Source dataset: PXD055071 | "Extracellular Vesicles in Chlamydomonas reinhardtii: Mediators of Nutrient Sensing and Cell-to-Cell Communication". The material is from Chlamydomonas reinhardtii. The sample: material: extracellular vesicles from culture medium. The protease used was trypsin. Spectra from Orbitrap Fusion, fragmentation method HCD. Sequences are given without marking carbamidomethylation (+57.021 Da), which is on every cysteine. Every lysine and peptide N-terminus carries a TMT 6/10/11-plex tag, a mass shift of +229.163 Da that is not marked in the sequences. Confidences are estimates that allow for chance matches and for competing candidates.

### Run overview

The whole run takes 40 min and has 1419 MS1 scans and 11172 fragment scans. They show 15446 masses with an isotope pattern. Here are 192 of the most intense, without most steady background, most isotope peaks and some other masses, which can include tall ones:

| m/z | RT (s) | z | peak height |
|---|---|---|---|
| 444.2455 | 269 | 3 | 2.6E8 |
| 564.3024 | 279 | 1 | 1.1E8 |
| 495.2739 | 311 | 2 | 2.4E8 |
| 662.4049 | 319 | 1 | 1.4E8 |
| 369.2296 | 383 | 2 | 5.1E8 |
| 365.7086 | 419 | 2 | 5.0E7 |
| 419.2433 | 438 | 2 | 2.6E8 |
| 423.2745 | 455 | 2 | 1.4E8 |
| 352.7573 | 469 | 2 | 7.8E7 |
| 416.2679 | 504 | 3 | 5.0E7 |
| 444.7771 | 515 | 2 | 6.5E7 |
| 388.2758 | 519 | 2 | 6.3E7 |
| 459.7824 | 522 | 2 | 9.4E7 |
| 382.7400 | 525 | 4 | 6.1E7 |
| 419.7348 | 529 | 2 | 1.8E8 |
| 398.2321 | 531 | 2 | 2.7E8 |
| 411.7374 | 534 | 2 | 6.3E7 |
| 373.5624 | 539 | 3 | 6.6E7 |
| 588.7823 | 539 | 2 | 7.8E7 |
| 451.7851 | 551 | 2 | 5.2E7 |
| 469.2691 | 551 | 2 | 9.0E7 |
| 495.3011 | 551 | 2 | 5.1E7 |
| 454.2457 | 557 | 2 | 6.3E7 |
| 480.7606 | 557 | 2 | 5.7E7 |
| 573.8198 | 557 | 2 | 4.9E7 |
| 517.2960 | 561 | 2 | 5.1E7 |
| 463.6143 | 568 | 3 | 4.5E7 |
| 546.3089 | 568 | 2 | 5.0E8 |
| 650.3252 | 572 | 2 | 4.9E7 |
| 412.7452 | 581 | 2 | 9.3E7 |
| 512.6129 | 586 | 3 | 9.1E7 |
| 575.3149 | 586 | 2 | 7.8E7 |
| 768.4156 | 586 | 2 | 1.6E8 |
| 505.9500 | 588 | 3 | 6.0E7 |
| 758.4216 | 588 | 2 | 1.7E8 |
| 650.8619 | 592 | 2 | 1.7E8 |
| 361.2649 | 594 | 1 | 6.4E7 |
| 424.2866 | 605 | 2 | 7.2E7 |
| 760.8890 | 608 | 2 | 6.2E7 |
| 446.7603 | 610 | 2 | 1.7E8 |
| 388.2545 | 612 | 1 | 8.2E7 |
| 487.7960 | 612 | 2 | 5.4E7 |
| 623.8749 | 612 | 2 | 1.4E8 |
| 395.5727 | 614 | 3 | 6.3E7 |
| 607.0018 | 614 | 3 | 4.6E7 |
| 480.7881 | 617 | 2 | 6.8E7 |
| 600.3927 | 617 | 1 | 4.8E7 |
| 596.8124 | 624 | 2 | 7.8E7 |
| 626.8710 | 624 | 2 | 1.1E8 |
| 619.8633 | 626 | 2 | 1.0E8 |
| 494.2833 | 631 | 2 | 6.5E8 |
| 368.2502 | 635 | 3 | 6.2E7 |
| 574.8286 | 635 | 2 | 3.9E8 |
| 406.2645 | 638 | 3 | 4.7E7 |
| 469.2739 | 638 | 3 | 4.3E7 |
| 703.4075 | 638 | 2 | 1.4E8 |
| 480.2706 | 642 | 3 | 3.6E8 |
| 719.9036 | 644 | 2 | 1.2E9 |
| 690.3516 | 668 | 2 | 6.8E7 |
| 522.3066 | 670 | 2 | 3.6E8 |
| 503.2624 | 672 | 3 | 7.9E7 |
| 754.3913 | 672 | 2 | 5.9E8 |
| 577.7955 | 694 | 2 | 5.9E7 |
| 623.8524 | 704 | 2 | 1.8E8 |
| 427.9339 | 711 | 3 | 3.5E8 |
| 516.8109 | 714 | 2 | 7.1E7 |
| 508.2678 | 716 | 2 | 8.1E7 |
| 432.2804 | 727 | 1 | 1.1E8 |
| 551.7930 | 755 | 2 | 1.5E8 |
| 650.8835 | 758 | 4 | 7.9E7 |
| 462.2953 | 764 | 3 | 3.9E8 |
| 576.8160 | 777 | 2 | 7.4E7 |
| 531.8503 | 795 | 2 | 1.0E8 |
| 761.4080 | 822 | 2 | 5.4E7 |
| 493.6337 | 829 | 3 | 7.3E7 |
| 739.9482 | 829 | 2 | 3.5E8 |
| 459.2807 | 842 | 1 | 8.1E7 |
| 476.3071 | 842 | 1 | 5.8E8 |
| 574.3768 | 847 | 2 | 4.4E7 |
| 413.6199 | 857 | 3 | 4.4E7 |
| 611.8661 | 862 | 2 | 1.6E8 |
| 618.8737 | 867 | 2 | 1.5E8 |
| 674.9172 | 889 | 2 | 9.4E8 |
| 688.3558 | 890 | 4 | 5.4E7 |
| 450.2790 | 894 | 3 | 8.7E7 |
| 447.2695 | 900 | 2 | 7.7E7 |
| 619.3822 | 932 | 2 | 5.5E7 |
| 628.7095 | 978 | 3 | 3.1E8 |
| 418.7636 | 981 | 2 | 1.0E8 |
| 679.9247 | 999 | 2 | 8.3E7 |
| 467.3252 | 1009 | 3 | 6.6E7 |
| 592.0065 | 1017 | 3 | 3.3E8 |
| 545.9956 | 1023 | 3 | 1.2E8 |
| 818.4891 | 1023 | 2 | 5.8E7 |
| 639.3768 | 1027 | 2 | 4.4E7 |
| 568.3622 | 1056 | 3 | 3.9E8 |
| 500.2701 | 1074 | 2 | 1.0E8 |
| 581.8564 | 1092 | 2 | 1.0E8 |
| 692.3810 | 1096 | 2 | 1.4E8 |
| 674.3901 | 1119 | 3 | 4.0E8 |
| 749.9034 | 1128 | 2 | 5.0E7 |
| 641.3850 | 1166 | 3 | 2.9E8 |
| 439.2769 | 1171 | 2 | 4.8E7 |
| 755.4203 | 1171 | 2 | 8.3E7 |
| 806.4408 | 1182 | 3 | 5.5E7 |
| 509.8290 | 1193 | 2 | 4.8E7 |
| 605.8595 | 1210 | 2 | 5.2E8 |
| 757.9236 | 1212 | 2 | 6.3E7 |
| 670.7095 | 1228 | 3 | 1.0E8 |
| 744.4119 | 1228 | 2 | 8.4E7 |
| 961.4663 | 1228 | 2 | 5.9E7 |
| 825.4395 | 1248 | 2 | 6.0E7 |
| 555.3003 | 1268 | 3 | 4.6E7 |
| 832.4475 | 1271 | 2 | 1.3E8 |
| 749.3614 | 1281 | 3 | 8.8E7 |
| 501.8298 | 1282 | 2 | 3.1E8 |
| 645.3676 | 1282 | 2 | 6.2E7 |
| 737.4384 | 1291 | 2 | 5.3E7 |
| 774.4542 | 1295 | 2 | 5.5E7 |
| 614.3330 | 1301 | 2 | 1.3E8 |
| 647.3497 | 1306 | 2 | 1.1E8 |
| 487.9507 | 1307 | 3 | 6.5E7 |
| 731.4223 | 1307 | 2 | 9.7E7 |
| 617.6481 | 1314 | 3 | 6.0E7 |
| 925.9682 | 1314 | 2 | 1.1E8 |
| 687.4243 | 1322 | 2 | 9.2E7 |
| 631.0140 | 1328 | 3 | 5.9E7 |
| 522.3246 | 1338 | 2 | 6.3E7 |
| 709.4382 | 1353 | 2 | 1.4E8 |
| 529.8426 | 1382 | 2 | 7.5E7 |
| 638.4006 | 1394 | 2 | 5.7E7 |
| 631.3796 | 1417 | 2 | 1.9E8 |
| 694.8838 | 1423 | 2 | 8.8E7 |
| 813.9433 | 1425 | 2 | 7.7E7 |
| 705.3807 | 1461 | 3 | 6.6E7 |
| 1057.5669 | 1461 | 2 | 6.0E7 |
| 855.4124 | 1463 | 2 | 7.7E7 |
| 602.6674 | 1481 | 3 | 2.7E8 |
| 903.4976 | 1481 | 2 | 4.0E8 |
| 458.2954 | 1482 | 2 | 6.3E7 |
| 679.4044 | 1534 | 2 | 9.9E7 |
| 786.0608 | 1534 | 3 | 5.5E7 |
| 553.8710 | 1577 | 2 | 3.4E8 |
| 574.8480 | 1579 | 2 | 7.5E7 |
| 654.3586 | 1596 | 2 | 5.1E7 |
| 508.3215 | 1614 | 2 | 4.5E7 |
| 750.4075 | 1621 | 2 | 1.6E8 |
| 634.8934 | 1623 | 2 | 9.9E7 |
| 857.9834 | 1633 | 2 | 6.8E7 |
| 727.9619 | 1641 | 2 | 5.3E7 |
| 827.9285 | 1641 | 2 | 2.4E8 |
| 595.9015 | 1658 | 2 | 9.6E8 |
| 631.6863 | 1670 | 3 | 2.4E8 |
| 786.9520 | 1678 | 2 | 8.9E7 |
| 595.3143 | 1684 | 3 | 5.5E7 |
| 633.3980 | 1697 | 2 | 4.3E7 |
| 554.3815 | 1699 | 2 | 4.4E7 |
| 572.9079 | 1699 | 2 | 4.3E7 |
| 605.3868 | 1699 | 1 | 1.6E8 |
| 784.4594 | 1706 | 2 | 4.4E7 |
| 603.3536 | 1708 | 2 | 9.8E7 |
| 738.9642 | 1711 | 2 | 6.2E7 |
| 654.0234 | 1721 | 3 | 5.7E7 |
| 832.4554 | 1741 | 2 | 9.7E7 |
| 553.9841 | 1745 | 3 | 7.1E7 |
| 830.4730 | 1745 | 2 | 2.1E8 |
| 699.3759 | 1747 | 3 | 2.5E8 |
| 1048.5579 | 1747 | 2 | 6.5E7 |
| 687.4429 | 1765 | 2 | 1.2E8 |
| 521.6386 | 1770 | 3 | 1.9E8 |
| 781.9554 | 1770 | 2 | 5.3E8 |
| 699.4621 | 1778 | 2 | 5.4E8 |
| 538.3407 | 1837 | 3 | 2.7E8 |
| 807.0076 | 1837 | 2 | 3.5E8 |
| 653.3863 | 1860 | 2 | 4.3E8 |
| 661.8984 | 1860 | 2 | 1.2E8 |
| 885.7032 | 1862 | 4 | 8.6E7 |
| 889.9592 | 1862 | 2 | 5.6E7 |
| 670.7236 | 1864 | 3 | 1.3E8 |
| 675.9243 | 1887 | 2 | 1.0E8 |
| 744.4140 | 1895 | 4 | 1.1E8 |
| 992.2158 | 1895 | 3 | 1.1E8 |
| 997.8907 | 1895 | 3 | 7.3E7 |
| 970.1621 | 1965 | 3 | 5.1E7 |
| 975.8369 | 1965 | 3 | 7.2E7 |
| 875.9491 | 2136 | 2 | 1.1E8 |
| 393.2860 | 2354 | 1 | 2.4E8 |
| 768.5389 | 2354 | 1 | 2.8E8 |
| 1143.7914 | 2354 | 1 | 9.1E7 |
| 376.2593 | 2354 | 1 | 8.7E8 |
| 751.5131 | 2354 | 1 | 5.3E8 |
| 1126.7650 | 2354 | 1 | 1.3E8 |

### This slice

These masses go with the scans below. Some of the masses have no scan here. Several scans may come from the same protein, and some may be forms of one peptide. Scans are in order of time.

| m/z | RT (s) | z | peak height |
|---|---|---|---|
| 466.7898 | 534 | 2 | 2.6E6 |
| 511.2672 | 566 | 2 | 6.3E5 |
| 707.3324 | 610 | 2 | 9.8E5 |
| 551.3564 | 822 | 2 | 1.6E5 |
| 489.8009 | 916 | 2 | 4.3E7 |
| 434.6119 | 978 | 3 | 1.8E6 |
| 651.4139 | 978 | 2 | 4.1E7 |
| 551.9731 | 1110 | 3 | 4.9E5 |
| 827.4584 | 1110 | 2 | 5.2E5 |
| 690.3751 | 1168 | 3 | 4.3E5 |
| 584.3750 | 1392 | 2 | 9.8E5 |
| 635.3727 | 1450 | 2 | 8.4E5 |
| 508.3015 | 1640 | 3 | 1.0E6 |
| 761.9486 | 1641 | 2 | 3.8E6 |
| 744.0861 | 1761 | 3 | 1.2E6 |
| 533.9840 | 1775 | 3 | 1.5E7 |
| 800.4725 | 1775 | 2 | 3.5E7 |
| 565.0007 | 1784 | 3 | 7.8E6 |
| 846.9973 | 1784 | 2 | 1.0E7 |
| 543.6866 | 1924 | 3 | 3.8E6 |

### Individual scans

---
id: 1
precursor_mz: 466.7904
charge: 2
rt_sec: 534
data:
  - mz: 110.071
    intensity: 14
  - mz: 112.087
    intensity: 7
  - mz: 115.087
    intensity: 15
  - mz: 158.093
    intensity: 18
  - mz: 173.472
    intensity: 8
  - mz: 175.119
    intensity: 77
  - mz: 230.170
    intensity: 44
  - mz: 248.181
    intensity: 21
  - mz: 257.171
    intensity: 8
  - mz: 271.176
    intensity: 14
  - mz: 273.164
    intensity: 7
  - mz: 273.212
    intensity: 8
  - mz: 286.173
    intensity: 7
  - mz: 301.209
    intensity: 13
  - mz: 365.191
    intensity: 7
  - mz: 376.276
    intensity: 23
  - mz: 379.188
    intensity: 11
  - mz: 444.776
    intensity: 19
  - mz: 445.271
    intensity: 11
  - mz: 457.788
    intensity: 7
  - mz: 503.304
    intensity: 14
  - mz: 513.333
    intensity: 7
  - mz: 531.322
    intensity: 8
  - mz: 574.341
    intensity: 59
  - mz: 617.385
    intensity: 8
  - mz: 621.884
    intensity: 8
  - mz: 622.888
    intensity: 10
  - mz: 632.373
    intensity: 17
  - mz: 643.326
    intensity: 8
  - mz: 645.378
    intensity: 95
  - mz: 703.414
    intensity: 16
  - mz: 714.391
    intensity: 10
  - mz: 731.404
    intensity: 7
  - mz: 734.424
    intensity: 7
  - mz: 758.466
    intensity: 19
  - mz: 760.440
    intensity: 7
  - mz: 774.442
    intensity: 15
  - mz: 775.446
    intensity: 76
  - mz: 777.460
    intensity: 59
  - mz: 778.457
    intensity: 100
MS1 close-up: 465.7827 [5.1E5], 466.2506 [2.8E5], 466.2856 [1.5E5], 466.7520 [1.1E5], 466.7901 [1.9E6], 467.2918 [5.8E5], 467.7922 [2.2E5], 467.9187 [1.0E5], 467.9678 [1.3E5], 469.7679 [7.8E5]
Candidate sequences:
* ATTAALR	firm, 99%
Protein: Carbamoyl phosphate synthase arginine-specific large chain, chloroplastic (CHLRE_08g358580v5, A0A2K3DGA4)
Peaks accounted for: 645.378 = b5, 175.119 = y1, 574.341 = b4, 230.170 = cleaved tag, 758.466 = b6, 158.093 = y1-NH3, 632.373 = y6, 503.304 = b3, 271.176 = y2-NH3, 301.209 = b1, 531.322 = y5, 617.385 = a5, 273.212 = a1, 112.087 = R-NH3 immonium, 457.788 = parent-H2O^2

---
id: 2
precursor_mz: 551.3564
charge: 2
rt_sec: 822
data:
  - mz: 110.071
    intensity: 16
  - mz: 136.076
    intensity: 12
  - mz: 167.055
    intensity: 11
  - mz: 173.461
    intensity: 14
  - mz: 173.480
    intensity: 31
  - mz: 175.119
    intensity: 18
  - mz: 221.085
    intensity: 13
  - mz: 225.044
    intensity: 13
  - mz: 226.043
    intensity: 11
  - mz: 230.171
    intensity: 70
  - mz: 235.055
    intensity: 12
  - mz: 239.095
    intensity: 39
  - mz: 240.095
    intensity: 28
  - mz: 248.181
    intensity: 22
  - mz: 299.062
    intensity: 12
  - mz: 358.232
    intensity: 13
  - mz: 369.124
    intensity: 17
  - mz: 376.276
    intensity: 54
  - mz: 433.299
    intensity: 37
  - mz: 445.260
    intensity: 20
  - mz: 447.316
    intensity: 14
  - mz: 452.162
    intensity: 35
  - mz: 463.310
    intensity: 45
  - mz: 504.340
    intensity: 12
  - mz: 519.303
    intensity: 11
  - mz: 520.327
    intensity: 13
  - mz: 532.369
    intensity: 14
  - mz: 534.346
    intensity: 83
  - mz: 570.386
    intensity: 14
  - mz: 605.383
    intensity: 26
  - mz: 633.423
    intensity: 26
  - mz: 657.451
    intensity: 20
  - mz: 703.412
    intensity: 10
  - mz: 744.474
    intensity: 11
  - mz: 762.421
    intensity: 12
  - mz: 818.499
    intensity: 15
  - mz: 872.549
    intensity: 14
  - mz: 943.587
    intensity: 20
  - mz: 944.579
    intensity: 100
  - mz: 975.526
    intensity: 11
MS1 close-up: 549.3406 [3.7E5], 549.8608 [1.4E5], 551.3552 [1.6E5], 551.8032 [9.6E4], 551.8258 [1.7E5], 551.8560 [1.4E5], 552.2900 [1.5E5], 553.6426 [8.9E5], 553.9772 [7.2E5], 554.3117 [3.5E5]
Candidate sequences:
* GASPLAK	good, 90%
Protein: Uncharacterized protein (CHLRE_10g458950v5, A0A2K3DBQ9)
Peaks accounted for: 230.171 = cleaved tag, 376.276 = y1, 657.451 = y4, 445.260 = b3, 447.316 = y2, 358.232 = b2, 744.474 = y5

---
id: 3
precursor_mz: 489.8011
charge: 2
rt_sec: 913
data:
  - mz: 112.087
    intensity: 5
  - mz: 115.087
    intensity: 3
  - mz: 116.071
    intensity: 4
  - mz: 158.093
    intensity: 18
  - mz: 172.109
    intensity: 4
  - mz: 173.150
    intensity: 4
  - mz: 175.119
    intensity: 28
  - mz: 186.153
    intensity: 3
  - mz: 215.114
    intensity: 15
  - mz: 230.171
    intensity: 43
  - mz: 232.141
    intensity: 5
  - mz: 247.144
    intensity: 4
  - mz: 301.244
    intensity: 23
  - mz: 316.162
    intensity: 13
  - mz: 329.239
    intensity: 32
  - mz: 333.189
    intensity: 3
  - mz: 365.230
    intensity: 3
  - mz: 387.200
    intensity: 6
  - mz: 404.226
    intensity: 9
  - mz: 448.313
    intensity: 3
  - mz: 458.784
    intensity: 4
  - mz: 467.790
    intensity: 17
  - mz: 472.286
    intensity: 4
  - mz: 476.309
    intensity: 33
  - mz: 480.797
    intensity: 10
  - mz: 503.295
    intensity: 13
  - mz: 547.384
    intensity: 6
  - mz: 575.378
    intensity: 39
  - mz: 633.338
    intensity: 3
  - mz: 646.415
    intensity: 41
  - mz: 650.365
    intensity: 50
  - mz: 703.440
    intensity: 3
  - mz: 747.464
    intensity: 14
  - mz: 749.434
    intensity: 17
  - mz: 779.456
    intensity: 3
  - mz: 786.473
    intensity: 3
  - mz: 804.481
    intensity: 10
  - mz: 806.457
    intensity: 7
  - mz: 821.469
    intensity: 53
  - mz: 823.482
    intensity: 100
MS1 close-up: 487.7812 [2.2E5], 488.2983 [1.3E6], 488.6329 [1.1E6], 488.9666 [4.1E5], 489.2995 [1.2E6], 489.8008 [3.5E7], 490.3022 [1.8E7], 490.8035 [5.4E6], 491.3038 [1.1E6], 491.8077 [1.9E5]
Candidate sequences:
* VFVATGR	firm, 99%
Protein: Uncharacterized protein (CHLRE_06g278212v5, A0A2K3DP61)
Peaks accounted for: 650.365 = y6, 230.171 = cleaved tag, 646.415 = b4, 575.378 = b3, 476.309 = b2, 329.239 = b1, 175.119 = y1, 301.244 = a1, 158.093 = y1-NH3, 215.114 = y2-NH3, 747.464 = b5, 503.295 = y5, 316.162 = y3-NH3, 480.797 = parent-H2O^2, 804.481 = b6, 404.226 = y4, 387.200 = y4-NH3, 547.384 = a3, 112.087 = R-NH3 immonium, 232.141 = y2, 247.144 = int. FV, 333.189 = y3, 786.473 = b6-H2O, 633.338 = y6-NH3, 448.313 = a2

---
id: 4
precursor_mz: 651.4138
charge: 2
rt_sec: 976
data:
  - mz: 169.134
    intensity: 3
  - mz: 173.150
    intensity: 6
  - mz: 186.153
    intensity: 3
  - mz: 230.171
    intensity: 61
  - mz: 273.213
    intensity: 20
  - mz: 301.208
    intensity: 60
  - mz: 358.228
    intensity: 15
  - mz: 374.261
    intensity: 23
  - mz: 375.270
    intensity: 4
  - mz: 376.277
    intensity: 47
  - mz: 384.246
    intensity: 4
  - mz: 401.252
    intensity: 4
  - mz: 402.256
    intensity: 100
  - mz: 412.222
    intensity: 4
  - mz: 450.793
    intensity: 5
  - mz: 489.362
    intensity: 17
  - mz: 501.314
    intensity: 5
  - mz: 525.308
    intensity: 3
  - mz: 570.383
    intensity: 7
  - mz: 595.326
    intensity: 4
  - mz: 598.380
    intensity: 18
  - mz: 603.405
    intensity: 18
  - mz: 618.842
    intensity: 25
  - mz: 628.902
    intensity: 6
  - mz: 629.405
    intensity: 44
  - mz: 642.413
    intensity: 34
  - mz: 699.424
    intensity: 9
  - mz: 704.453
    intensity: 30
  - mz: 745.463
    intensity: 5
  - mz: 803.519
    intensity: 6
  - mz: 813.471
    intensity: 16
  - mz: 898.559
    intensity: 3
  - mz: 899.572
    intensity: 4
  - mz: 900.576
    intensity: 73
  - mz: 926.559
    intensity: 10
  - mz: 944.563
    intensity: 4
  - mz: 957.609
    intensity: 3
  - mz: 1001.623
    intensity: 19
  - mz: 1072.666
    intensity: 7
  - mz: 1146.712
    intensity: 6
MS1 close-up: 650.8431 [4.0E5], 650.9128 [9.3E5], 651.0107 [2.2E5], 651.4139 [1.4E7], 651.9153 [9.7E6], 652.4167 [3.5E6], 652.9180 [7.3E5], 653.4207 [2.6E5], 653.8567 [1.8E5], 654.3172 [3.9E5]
Candidate sequences:
* ATPVTNIK	firm, 99%
Protein: Uncharacterized protein (CHLRE_06g278212v5, A0A2K3DP61)
Peaks accounted for: 402.256 = b2, 900.576 = y6, 230.171 = cleaved tag, 301.208 = b1, 376.277 = y1, 642.413 = parent-H2O^2, 704.453 = y4, 374.261 = a2, 273.213 = a1, 1001.623 = y7, 603.405 = y3, 598.380 = b4, 489.362 = y2, 813.471 = b6, 926.559 = b7, 699.424 = b5, 570.383 = a4, 803.519 = y5, 450.793 = y6^2, 501.314 = y7^2, 412.222 = int. PVTN, 384.246 = b2-H2O, 898.559 = a7, 525.308 = int. PVTNI

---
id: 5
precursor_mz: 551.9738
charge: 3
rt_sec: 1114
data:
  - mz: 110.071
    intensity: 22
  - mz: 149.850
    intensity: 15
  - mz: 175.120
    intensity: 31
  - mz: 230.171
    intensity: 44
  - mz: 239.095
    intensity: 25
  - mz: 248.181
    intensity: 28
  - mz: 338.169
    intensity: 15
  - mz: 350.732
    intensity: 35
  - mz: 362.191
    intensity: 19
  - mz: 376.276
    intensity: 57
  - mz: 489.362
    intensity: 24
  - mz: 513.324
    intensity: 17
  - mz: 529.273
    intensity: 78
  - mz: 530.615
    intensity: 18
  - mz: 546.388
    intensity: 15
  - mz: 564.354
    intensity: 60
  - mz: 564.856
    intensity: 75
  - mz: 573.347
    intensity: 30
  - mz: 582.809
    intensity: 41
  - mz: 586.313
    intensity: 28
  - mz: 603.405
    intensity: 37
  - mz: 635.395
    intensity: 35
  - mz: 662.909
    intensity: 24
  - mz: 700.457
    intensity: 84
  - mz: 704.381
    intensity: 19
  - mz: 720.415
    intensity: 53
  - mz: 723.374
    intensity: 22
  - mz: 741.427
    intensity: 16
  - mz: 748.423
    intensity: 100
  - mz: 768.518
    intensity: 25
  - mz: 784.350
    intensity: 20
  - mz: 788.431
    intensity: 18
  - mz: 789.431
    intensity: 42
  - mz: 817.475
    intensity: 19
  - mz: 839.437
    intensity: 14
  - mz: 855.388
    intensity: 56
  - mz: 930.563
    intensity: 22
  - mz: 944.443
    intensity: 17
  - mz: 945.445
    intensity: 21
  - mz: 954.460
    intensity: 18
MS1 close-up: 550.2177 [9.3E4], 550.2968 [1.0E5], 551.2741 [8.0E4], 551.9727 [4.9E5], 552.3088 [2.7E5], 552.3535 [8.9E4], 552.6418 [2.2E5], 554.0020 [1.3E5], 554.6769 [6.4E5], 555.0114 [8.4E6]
Candidate sequences:
* SGYCSAVPGGIK	firm, 98%
Protein: Nucleotide-diphospho-sugar transferase domain-containing protein (CHLRE_12g493750v5, A0A2K3D1U5)
Peaks accounted for: 700.457 = y5, 376.276 = y1, 855.388 = b6, 230.171 = cleaved tag, 603.405 = y4, 350.732 = y5^2, 489.362 = y2, 784.350 = b5, 954.460 = b7, 546.388 = y3

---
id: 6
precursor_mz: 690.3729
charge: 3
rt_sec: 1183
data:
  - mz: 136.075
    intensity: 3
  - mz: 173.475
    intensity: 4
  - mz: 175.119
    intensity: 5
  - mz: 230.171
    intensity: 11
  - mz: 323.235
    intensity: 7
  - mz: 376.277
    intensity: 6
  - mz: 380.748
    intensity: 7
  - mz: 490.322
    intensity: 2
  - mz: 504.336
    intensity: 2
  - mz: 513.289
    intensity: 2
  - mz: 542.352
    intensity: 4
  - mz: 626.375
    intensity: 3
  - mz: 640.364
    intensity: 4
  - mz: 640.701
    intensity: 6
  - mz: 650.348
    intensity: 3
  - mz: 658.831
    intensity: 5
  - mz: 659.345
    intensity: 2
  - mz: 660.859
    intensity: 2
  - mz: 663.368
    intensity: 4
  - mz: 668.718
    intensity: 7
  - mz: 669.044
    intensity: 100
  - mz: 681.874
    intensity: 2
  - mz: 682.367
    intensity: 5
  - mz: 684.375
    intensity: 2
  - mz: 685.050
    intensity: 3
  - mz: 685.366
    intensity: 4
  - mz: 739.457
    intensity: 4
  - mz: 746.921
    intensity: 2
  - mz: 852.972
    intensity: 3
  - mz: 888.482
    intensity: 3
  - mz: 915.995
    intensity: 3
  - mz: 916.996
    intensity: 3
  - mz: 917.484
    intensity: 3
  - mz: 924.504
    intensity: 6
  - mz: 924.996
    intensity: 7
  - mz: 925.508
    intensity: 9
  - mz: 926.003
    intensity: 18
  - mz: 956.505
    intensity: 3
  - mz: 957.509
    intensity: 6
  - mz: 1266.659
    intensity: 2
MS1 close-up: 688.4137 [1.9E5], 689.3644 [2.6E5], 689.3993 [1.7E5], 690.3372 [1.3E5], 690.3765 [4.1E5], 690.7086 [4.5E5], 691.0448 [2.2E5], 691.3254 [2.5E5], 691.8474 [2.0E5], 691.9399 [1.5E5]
Candidate sequences:
* AM[+15.9949]EILYNNDDLKR	good, 90%
Protein: Carbamoyl phosphate synthase arginine-specific large chain, chloroplastic (CHLRE_08g358580v5, A0A2K3DGA4)
Peaks accounted for: 669.044 = parent-CH4SO^3, 230.171 = cleaved tag, 380.748 = y4^2, 323.235 = y3^2, 175.119 = y1, 739.457 = b5-CH4SO, 626.375 = b4-CH4SO, 136.075 = Y immonium, 513.289 = b3-CH4SO, 746.921 = y10^2, 684.375 = parent-H2O^3, 1266.659 = y8

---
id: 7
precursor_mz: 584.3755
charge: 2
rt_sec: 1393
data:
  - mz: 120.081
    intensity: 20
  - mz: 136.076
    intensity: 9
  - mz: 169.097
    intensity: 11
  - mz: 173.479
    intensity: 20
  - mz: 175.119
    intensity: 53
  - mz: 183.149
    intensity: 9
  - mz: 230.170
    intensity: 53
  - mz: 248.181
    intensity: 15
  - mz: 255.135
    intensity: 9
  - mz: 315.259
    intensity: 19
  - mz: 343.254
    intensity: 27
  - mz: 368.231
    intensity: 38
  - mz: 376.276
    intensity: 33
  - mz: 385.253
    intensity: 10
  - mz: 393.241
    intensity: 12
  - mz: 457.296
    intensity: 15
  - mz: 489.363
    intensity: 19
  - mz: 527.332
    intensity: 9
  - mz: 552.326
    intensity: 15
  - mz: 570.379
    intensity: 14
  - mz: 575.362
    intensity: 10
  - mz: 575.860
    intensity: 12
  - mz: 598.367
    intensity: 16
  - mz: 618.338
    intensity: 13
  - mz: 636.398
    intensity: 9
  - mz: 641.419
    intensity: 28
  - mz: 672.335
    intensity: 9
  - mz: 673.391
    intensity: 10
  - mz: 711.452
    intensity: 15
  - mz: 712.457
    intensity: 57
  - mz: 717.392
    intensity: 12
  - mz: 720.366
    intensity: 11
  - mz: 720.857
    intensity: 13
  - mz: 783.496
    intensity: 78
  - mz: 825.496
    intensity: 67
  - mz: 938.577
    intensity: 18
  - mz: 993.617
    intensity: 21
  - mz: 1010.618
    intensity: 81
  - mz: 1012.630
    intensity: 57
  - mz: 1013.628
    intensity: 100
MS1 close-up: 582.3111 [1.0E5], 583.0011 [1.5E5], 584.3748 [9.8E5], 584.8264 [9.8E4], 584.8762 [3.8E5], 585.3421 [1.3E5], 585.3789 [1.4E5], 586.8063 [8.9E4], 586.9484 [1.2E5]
Candidate sequences:
* INLAAAPIR	firm, 99%
Protein: Protein dpy-30 homolog (CHLRE_06g279100v5, A8J1X7)
Peaks accounted for: 783.496 = b6, 825.496 = y8, 712.457 = b5, 175.119 = y1, 230.170 = cleaved tag, 368.231 = y3-NH3, 641.419 = b4, 343.254 = b1, 993.617 = b8, 315.259 = a1, 598.367 = y6, 711.452 = y7, 457.296 = b2, 570.379 = b3, 575.860 = parent-NH3^2, 169.097 = int. AP, 385.253 = y3, 575.362 = parent-H2O^2, 527.332 = y5

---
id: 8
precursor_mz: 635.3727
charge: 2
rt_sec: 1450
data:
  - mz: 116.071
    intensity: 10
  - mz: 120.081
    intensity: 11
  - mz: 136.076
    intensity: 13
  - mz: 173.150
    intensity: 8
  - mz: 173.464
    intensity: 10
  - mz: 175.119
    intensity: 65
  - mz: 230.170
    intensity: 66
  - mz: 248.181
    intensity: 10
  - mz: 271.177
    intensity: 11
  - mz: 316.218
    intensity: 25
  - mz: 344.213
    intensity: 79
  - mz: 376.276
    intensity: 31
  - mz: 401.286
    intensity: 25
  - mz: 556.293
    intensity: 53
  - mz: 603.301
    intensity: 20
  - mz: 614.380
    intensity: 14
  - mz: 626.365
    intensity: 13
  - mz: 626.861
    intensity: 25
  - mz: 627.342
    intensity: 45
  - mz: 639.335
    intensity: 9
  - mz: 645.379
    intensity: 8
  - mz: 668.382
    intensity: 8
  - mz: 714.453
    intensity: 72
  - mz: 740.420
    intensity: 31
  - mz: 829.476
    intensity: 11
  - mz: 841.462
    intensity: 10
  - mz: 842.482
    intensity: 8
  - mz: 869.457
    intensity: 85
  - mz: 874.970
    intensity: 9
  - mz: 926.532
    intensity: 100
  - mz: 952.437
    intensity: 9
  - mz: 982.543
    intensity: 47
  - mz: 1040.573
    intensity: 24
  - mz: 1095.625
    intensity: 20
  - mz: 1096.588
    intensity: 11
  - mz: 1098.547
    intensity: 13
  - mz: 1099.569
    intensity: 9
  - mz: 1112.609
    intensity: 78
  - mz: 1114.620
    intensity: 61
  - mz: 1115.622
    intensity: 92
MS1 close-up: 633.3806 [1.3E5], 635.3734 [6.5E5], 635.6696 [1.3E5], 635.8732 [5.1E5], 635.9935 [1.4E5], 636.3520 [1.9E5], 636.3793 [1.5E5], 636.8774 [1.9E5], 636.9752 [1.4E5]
Candidate sequences:
* NPDALELIR	firm, 99%
Protein: Argininosuccinate lyase (ARG7, P22675)
Peaks accounted for: 926.532 = y8, 869.457 = b6, 344.213 = b1, 714.453 = y6, 230.170 = cleaved tag, 175.119 = y1, 556.293 = b3, 982.543 = b7, 740.420 = b5, 401.286 = y3, 316.218 = a1, 626.861 = parent-NH3^2, 1095.625 = b8, 626.365 = parent-H2O^2, 829.476 = y7, 271.177 = y2-NH3, 841.462 = a6, 639.335 = int. PDALEL

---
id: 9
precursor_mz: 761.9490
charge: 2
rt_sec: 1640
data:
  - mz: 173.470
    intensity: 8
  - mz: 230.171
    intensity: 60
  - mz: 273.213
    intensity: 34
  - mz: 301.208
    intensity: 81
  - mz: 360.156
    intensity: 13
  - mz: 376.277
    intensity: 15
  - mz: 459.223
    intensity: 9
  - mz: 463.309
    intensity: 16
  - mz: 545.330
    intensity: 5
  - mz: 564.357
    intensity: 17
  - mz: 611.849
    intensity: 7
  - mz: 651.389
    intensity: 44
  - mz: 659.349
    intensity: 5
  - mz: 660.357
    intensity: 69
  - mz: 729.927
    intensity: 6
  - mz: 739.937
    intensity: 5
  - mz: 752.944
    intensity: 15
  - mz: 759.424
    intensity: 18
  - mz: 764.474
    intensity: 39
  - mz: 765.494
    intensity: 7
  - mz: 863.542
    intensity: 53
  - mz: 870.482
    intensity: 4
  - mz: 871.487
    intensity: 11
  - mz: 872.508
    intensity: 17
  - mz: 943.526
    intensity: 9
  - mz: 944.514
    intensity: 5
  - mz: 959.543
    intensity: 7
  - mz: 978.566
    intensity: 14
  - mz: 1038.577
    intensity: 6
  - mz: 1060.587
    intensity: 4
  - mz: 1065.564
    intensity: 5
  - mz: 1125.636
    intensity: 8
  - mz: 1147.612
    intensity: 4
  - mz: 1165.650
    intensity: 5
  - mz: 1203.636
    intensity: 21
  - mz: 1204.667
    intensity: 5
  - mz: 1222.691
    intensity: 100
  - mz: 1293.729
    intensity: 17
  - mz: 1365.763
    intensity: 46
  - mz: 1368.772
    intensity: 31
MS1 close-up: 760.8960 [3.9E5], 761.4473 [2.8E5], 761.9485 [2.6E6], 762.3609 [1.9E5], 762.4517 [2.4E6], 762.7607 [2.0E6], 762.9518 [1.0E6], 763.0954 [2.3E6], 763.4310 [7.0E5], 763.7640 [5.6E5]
Candidate sequences:
* APFDVLSTSK	firm, 99%
Protein: Small ribosomal subunit protein uS9c (rps9, O20029)
Peaks accounted for: 1222.691 = y9, 301.208 = b1, 660.357 = b4, 230.171 = cleaved tag, 863.542 = y6, 651.389 = y4, 764.474 = y5, 273.213 = a1, 759.424 = b5, 872.508 = b6, 564.357 = y3, 463.309 = y2, 376.277 = y1, 752.944 = parent-H2O^2, 978.566 = y7, 360.156 = int. PFD, 459.223 = int. PFDV, 1125.636 = y8, 959.543 = b7, 611.849 = y9^2, 545.330 = b3, 1147.612 = b9, 1060.587 = b8

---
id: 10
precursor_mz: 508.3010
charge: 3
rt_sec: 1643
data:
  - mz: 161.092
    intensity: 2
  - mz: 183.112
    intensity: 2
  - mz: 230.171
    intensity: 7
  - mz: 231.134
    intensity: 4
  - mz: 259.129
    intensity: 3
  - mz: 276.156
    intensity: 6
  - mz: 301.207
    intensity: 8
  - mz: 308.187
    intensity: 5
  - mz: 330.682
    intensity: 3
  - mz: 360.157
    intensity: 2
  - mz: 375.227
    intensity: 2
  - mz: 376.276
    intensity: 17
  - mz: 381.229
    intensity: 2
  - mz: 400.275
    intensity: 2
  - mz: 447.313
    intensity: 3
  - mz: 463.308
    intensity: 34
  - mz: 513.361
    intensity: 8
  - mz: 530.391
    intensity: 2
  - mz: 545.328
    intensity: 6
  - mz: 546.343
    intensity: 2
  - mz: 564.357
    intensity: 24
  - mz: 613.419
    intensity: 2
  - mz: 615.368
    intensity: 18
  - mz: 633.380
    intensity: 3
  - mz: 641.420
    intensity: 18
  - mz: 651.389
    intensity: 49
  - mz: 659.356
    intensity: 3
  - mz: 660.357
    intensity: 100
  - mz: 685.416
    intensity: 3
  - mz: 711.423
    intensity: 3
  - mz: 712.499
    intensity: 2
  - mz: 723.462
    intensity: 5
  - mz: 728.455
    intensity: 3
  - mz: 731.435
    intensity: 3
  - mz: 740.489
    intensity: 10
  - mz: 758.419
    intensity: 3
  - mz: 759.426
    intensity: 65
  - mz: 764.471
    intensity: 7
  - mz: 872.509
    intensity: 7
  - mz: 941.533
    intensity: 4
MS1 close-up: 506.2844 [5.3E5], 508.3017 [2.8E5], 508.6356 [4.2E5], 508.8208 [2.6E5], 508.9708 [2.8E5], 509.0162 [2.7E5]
Same neutral mass as scan 9, at another charge and at about the same time. Shared peaks include that scan's b4, b5, b6, y1, y2, y3, y4 and y5.
Candidate sequences:
* APFDVLSTSK	firm, 99%
Protein: Small ribosomal subunit protein uS9c (rps9, O20029)
Peaks accounted for: 660.357 = b4, 759.426 = b5, 651.389 = y4, 463.308 = y2, 564.357 = y3, 376.276 = y1, 301.207 = b1, 872.509 = b6, 230.171 = cleaved tag, 764.471 = y5, 545.328 = b3, 941.533 = b7-H2O, 731.435 = a5, 633.380 = y4-H2O, 546.343 = y3-H2O, 360.157 = int. PFD

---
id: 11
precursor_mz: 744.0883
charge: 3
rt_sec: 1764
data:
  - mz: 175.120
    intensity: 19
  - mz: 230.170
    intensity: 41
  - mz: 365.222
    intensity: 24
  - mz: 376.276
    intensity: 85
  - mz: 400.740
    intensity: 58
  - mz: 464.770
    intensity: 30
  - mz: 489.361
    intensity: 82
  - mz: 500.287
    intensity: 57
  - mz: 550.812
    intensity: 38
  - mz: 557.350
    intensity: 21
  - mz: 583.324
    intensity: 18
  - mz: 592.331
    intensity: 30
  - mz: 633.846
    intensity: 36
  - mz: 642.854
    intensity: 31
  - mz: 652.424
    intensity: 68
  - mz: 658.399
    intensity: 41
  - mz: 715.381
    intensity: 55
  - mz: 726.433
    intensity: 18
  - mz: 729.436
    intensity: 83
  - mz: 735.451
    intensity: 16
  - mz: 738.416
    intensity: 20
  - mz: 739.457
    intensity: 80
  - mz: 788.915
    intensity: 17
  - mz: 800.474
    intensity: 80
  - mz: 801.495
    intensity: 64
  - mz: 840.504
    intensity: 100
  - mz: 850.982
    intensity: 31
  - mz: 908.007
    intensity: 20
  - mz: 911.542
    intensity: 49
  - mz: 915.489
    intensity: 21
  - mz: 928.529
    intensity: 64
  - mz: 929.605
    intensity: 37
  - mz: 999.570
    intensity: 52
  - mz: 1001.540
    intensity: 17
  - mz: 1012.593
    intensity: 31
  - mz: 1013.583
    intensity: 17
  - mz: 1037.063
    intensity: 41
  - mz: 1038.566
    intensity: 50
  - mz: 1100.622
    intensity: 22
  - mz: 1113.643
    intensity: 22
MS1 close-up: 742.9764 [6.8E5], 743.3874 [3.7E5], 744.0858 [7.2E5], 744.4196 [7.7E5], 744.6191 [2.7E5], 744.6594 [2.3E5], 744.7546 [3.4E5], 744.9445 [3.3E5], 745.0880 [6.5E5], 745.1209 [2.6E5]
Candidate sequences:
* WNPSKENDFPGVILR	good, 90%
Protein: Oxygen-evolving enhancer protein 2, chloroplastic (PSBP, P11471)
Peaks accounted for: 801.495 = y7, 715.381 = b8^2, 230.170 = cleaved tag, 850.982 = y13^2, 592.331 = b6-NH3^2, 915.489 = b12^2, 738.416 = parent-NH3^3, 908.007 = y14^2, 175.120 = y1, 788.915 = b9^2

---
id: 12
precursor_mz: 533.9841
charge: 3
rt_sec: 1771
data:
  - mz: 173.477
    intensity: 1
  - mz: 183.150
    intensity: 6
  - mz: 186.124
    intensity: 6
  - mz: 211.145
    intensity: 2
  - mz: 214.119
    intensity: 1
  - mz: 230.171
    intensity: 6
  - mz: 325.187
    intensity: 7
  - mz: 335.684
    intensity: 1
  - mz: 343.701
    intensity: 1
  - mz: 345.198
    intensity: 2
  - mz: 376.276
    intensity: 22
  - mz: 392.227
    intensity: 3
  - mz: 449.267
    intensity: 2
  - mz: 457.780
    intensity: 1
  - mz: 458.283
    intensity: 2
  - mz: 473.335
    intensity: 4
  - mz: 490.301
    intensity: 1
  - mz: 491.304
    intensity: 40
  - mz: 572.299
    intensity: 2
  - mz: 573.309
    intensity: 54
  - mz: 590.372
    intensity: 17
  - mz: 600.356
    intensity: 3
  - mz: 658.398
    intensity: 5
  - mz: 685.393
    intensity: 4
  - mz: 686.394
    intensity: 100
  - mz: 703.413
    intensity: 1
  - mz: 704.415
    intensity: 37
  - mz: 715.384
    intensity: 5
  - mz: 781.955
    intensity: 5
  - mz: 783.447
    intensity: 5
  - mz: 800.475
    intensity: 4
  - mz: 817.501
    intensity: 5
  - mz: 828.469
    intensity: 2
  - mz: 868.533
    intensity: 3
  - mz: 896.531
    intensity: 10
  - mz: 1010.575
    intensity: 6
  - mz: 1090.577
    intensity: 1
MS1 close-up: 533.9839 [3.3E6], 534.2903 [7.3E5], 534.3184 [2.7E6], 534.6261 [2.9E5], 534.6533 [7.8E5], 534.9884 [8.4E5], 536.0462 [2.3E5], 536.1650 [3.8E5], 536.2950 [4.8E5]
Candidate sequences:
* DLDLPINVDK	firm, 99%
Protein: Uncharacterized protein (CHLRE_06g278212v5, A0A2K3DP61)
Peaks accounted for: 686.394 = b4, 573.309 = b3, 491.304 = y2, 704.415 = y4, 376.276 = y1, 590.372 = y3, 896.531 = b6, 325.187 = int. PIN, 183.150 = int. LP-CO, 1010.575 = b7, 230.171 = cleaved tag, 186.124 = int. NV-CO, 817.501 = y5, 783.447 = b5, 658.398 = a4, 800.475 = y5-NH3, 868.533 = a6, 211.145 = int. LP, 449.267 = y6-NH3^2, 458.283 = b2, 345.198 = b1, 214.119 = int. NV, 457.780 = y6^2

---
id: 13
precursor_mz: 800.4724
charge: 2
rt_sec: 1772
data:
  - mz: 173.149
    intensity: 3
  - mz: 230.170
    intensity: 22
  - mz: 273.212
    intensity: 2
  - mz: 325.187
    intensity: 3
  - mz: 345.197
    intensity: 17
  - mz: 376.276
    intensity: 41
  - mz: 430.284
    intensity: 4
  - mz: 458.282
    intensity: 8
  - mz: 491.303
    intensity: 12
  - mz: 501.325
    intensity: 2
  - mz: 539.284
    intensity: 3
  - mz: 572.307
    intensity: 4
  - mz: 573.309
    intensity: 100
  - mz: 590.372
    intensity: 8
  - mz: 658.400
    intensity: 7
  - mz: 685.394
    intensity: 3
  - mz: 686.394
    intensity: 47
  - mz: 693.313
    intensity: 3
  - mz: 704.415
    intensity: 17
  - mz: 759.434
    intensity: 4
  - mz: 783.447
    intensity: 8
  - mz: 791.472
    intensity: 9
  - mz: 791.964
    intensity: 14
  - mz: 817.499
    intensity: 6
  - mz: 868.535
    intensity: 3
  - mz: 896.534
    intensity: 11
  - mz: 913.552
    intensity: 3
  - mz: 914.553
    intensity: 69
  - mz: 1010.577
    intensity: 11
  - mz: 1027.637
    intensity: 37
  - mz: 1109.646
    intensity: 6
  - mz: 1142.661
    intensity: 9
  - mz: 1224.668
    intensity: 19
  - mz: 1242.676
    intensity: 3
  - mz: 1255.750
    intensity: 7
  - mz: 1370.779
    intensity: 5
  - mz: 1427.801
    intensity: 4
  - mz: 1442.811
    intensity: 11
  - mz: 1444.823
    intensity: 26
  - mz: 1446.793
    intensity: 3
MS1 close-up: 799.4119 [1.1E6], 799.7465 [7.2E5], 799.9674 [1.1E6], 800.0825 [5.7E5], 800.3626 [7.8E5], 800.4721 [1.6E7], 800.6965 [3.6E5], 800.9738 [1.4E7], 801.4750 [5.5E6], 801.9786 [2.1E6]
Same neutral mass as scan 12, in a different charge state and at about the same time. Recurring here: scan 12's b5, b6, b7, y1, y2, y3, y4 and y5.
Candidate sequences:
* DLDLPINVDK	firm, 99%
Protein: Uncharacterized protein (CHLRE_06g278212v5, A0A2K3DP61)
Peaks accounted for: 573.309 = b3, 914.553 = y6, 686.394 = b4, 376.276 = y1, 1027.637 = y7, 230.170 = cleaved tag, 1224.668 = b9, 345.197 = b1, 704.415 = y4, 791.964 = parent-NH3^2, 491.303 = y2, 1010.577 = b7, 896.534 = b6, 1142.661 = y8, 791.472 = parent-H2O^2, 590.372 = y3, 458.282 = b2, 783.447 = b5, 1255.750 = y9, 658.400 = a4, 1109.646 = b8, 817.499 = y5, 430.284 = a2, 868.535 = a6, 539.284 = int. PINVD, 325.187 = int. PIN

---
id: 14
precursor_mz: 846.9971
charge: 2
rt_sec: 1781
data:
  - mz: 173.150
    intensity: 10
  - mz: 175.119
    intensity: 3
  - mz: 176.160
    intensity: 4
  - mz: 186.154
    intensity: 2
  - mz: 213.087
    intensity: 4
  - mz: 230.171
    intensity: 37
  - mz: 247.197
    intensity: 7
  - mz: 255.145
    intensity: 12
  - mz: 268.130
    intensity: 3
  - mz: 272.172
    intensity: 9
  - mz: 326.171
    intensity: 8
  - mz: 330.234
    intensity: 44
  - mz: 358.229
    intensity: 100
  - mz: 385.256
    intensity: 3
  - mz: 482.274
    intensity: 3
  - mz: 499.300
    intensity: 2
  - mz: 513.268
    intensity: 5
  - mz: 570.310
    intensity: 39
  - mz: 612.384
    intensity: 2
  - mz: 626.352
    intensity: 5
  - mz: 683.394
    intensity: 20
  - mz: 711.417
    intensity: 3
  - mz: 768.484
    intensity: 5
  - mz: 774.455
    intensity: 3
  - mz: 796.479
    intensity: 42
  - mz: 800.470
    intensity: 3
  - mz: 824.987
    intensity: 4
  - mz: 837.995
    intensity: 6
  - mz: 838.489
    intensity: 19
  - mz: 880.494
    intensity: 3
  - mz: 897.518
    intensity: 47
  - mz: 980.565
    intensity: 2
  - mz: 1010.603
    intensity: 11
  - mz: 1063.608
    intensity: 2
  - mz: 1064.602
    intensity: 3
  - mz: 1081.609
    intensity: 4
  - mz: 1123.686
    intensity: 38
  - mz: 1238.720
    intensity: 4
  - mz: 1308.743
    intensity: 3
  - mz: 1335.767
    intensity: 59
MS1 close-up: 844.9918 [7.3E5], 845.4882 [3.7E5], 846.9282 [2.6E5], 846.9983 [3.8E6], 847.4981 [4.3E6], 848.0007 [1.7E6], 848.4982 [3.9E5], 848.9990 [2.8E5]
Candidate sequences:
* QPDLLPSTLNLPR	firm, 99%
Protein: Uncharacterized protein (CHLRE_06g278212v5, A0A2K3DP61)
Peaks accounted for: 358.229 = b1, 1335.767 = y12, 897.518 = y8, 330.234 = a1, 796.479 = b5, 570.310 = b3, 1123.686 = y10, 230.171 = cleaved tag, 683.394 = b4, 838.489 = parent-NH3^2, 255.145 = y2-NH3, 1010.603 = y9, 272.172 = y2, 326.171 = int. PDL, 837.995 = parent-H2O^2, 513.268 = int. PSTLN, 626.352 = int. PSTLNL, 768.484 = a5, 1238.720 = y11, 1081.609 = b8, 213.087 = int. PD, 1308.743 = b10, 175.119 = y1, 385.256 = y3, 880.494 = y8-NH3, 800.470 = y7, 1064.602 = b8-H2O isotope, 482.274 = y4-NH3, 499.300 = y4, 980.565 = b7, 1063.608 = b8-H2O, 612.384 = y5

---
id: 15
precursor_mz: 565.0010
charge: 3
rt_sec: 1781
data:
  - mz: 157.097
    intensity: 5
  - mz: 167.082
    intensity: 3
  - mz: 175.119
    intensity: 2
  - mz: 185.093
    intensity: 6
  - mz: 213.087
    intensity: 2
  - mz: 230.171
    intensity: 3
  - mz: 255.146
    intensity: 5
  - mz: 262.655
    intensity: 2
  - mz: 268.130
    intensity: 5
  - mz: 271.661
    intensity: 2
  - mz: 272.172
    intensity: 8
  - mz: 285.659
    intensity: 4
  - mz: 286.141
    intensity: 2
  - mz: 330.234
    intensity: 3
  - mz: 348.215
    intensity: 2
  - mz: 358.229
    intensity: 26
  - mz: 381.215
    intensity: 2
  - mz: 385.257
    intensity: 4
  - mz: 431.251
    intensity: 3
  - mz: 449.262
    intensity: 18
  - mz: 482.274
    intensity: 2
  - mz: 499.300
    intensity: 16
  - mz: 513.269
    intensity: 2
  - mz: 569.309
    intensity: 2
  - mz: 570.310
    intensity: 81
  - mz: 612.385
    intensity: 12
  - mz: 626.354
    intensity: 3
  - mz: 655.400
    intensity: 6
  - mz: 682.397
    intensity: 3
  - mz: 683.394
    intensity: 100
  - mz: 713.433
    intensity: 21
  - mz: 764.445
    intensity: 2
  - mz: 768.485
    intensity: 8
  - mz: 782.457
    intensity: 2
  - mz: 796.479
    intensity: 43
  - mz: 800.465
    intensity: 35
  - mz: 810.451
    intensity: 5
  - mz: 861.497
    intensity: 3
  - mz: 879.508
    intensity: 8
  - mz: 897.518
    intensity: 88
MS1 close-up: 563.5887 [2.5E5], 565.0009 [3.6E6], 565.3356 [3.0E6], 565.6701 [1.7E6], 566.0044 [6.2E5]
The same neutral mass as scan 14, at another charge and at about the same time. Recurring here: scan 14's b5, y1, y2, y3, y4, y5, y7 and y8.
Candidate sequences:
* QPDLLPSTLNLPR	firm, 99%
Protein: Uncharacterized protein (CHLRE_06g278212v5, A0A2K3DP61)
Peaks accounted for: 683.394 = b4, 897.518 = y8, 570.310 = b3, 796.479 = b5, 800.465 = y7, 358.229 = b1, 713.433 = y6, 449.262 = y8^2, 499.300 = y4, 612.385 = y5, 768.485 = a5, 272.172 = y2, 879.508 = y8-H2O, 655.400 = a4, 185.093 = int. PS, 255.146 = y2-NH3, 268.130 = int. PST-H2O, 157.097 = int. PS-CO, 385.257 = y3, 330.234 = a1, 626.354 = int. PSTLNL, 167.082 = int. PS-H2O, 230.171 = cleaved tag, 782.457 = y7-H2O, 213.087 = int. PD, 513.269 = int. PSTLN, 348.215 = y6-H2O^2, 286.141 = int. PST, 175.119 = y1, 482.274 = y4-NH3

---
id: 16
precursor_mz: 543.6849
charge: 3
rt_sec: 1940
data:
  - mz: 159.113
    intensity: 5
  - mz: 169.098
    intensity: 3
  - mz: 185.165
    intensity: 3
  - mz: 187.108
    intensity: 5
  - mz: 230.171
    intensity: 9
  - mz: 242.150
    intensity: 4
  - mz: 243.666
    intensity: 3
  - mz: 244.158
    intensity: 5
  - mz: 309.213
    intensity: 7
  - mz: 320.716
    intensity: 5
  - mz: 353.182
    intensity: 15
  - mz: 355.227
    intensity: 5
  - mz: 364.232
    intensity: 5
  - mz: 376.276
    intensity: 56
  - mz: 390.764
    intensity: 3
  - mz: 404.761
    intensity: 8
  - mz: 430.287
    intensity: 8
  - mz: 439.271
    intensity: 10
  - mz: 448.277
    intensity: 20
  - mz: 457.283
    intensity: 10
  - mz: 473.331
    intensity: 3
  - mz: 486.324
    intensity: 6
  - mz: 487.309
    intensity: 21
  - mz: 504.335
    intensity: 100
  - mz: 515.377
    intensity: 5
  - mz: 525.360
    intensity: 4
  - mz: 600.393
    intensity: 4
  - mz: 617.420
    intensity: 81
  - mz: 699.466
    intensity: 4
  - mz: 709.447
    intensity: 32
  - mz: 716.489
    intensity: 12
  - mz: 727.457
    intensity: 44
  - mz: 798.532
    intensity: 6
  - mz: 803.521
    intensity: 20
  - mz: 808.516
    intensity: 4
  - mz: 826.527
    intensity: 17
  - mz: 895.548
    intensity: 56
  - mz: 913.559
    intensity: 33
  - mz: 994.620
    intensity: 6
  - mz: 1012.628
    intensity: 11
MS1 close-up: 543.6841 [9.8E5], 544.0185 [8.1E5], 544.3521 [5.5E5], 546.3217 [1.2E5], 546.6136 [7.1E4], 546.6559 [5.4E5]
Candidate sequences:
* LSLPSVSVLQK	firm, 99%
Protein: Uncharacterized protein (CHLRE_06g278212v5, A0A2K3DP61)
Peaks accounted for: 504.335 = y2, 617.420 = y3, 895.548 = b7-H2O, 376.276 = y1, 727.457 = b5, 913.559 = b7, 709.447 = b5-H2O, 487.309 = y2-NH3, 803.521 = y5, 826.527 = b6, 716.489 = y4, 1012.628 = b8, 230.171 = cleaved tag, 430.287 = b2, 309.213 = y3^2, 486.324 = y2-H2O, 798.532 = a6, 994.620 = b8-H2O, 244.158 = y2-NH3^2, 187.108 = int. SV, 159.113 = int. SV-CO, 515.377 = a3, 525.360 = b3-H2O, 699.466 = y4-NH3, 808.516 = b6-H2O, 242.150 = int. LQ, 169.098 = int. SV-H2O

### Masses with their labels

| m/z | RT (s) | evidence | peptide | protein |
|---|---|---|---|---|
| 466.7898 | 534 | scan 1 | ATTAALR | Carbamoyl phosphate synthase arginine-specific large chain, chloroplastic (A0A2K3DGA4) |
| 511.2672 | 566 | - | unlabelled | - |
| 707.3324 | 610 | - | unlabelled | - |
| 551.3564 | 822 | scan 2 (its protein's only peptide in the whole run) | GASPLAK | Uncharacterized protein (A0A2K3DBQ9) (rests on one peptide) |
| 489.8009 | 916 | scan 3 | VFVATGR | Uncharacterized protein (A0A2K3DP61) |
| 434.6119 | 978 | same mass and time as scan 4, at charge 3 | ATPVTNIK | Uncharacterized protein (A0A2K3DP61) |
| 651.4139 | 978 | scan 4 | ATPVTNIK | Uncharacterized protein (A0A2K3DP61) |
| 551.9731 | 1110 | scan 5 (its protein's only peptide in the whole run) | SGYCSAVPGGIK | Nucleotide-diphospho-sugar transferase domain-containing protein (A0A2K3D1U5) (rests on one peptide) |
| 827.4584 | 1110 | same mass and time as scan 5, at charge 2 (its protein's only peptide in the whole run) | SGYCSAVPGGIK | Nucleotide-diphospho-sugar transferase domain-containing protein (A0A2K3D1U5) (rests on one peptide) |
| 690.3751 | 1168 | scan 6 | AM[+15.9949]EILYNNDDLKR | Carbamoyl phosphate synthase arginine-specific large chain, chloroplastic (A0A2K3DGA4) |
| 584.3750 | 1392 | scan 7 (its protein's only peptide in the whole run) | INLAAAPIR | Protein dpy-30 homolog (A8J1X7) (rests on one peptide) |
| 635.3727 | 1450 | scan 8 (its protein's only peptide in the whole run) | NPDALELIR | ARG7 (rests on one peptide) |
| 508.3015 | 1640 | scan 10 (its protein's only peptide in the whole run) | APFDVLSTSK | rps9 (rests on one peptide) |
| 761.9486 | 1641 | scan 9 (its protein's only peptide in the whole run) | APFDVLSTSK | rps9 (rests on one peptide) |
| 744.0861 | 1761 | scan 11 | WNPSKENDFPGVILR | PSBP |
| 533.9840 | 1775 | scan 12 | DLDLPINVDK | Uncharacterized protein (A0A2K3DP61) |
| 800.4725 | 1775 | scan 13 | DLDLPINVDK | Uncharacterized protein (A0A2K3DP61) |
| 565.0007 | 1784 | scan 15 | QPDLLPSTLNLPR | Uncharacterized protein (A0A2K3DP61) |
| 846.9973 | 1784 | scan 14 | QPDLLPSTLNLPR | Uncharacterized protein (A0A2K3DP61) |
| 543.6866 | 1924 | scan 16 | LSLPSVSVLQK | Uncharacterized protein (A0A2K3DP61) |

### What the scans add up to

- Scans 1 and 6: 2 peptides of Carbamoyl phosphate synthase arginine-specific large chain, chloroplastic (CHLRE_08g358580v5, A0A2K3DGA4). These scans cover residues 815-827 and 1142-1148 of its 1177 residues.
- Scans 3, 4, 12, 13, 14, 15 and 16: 5 peptides of Uncharacterized protein (CHLRE_06g278212v5, A0A2K3DP61). These scans cover residues 277-287, 698-710, 1069-1076, 1131-1137 and 1197-1206 of its 1225 residues.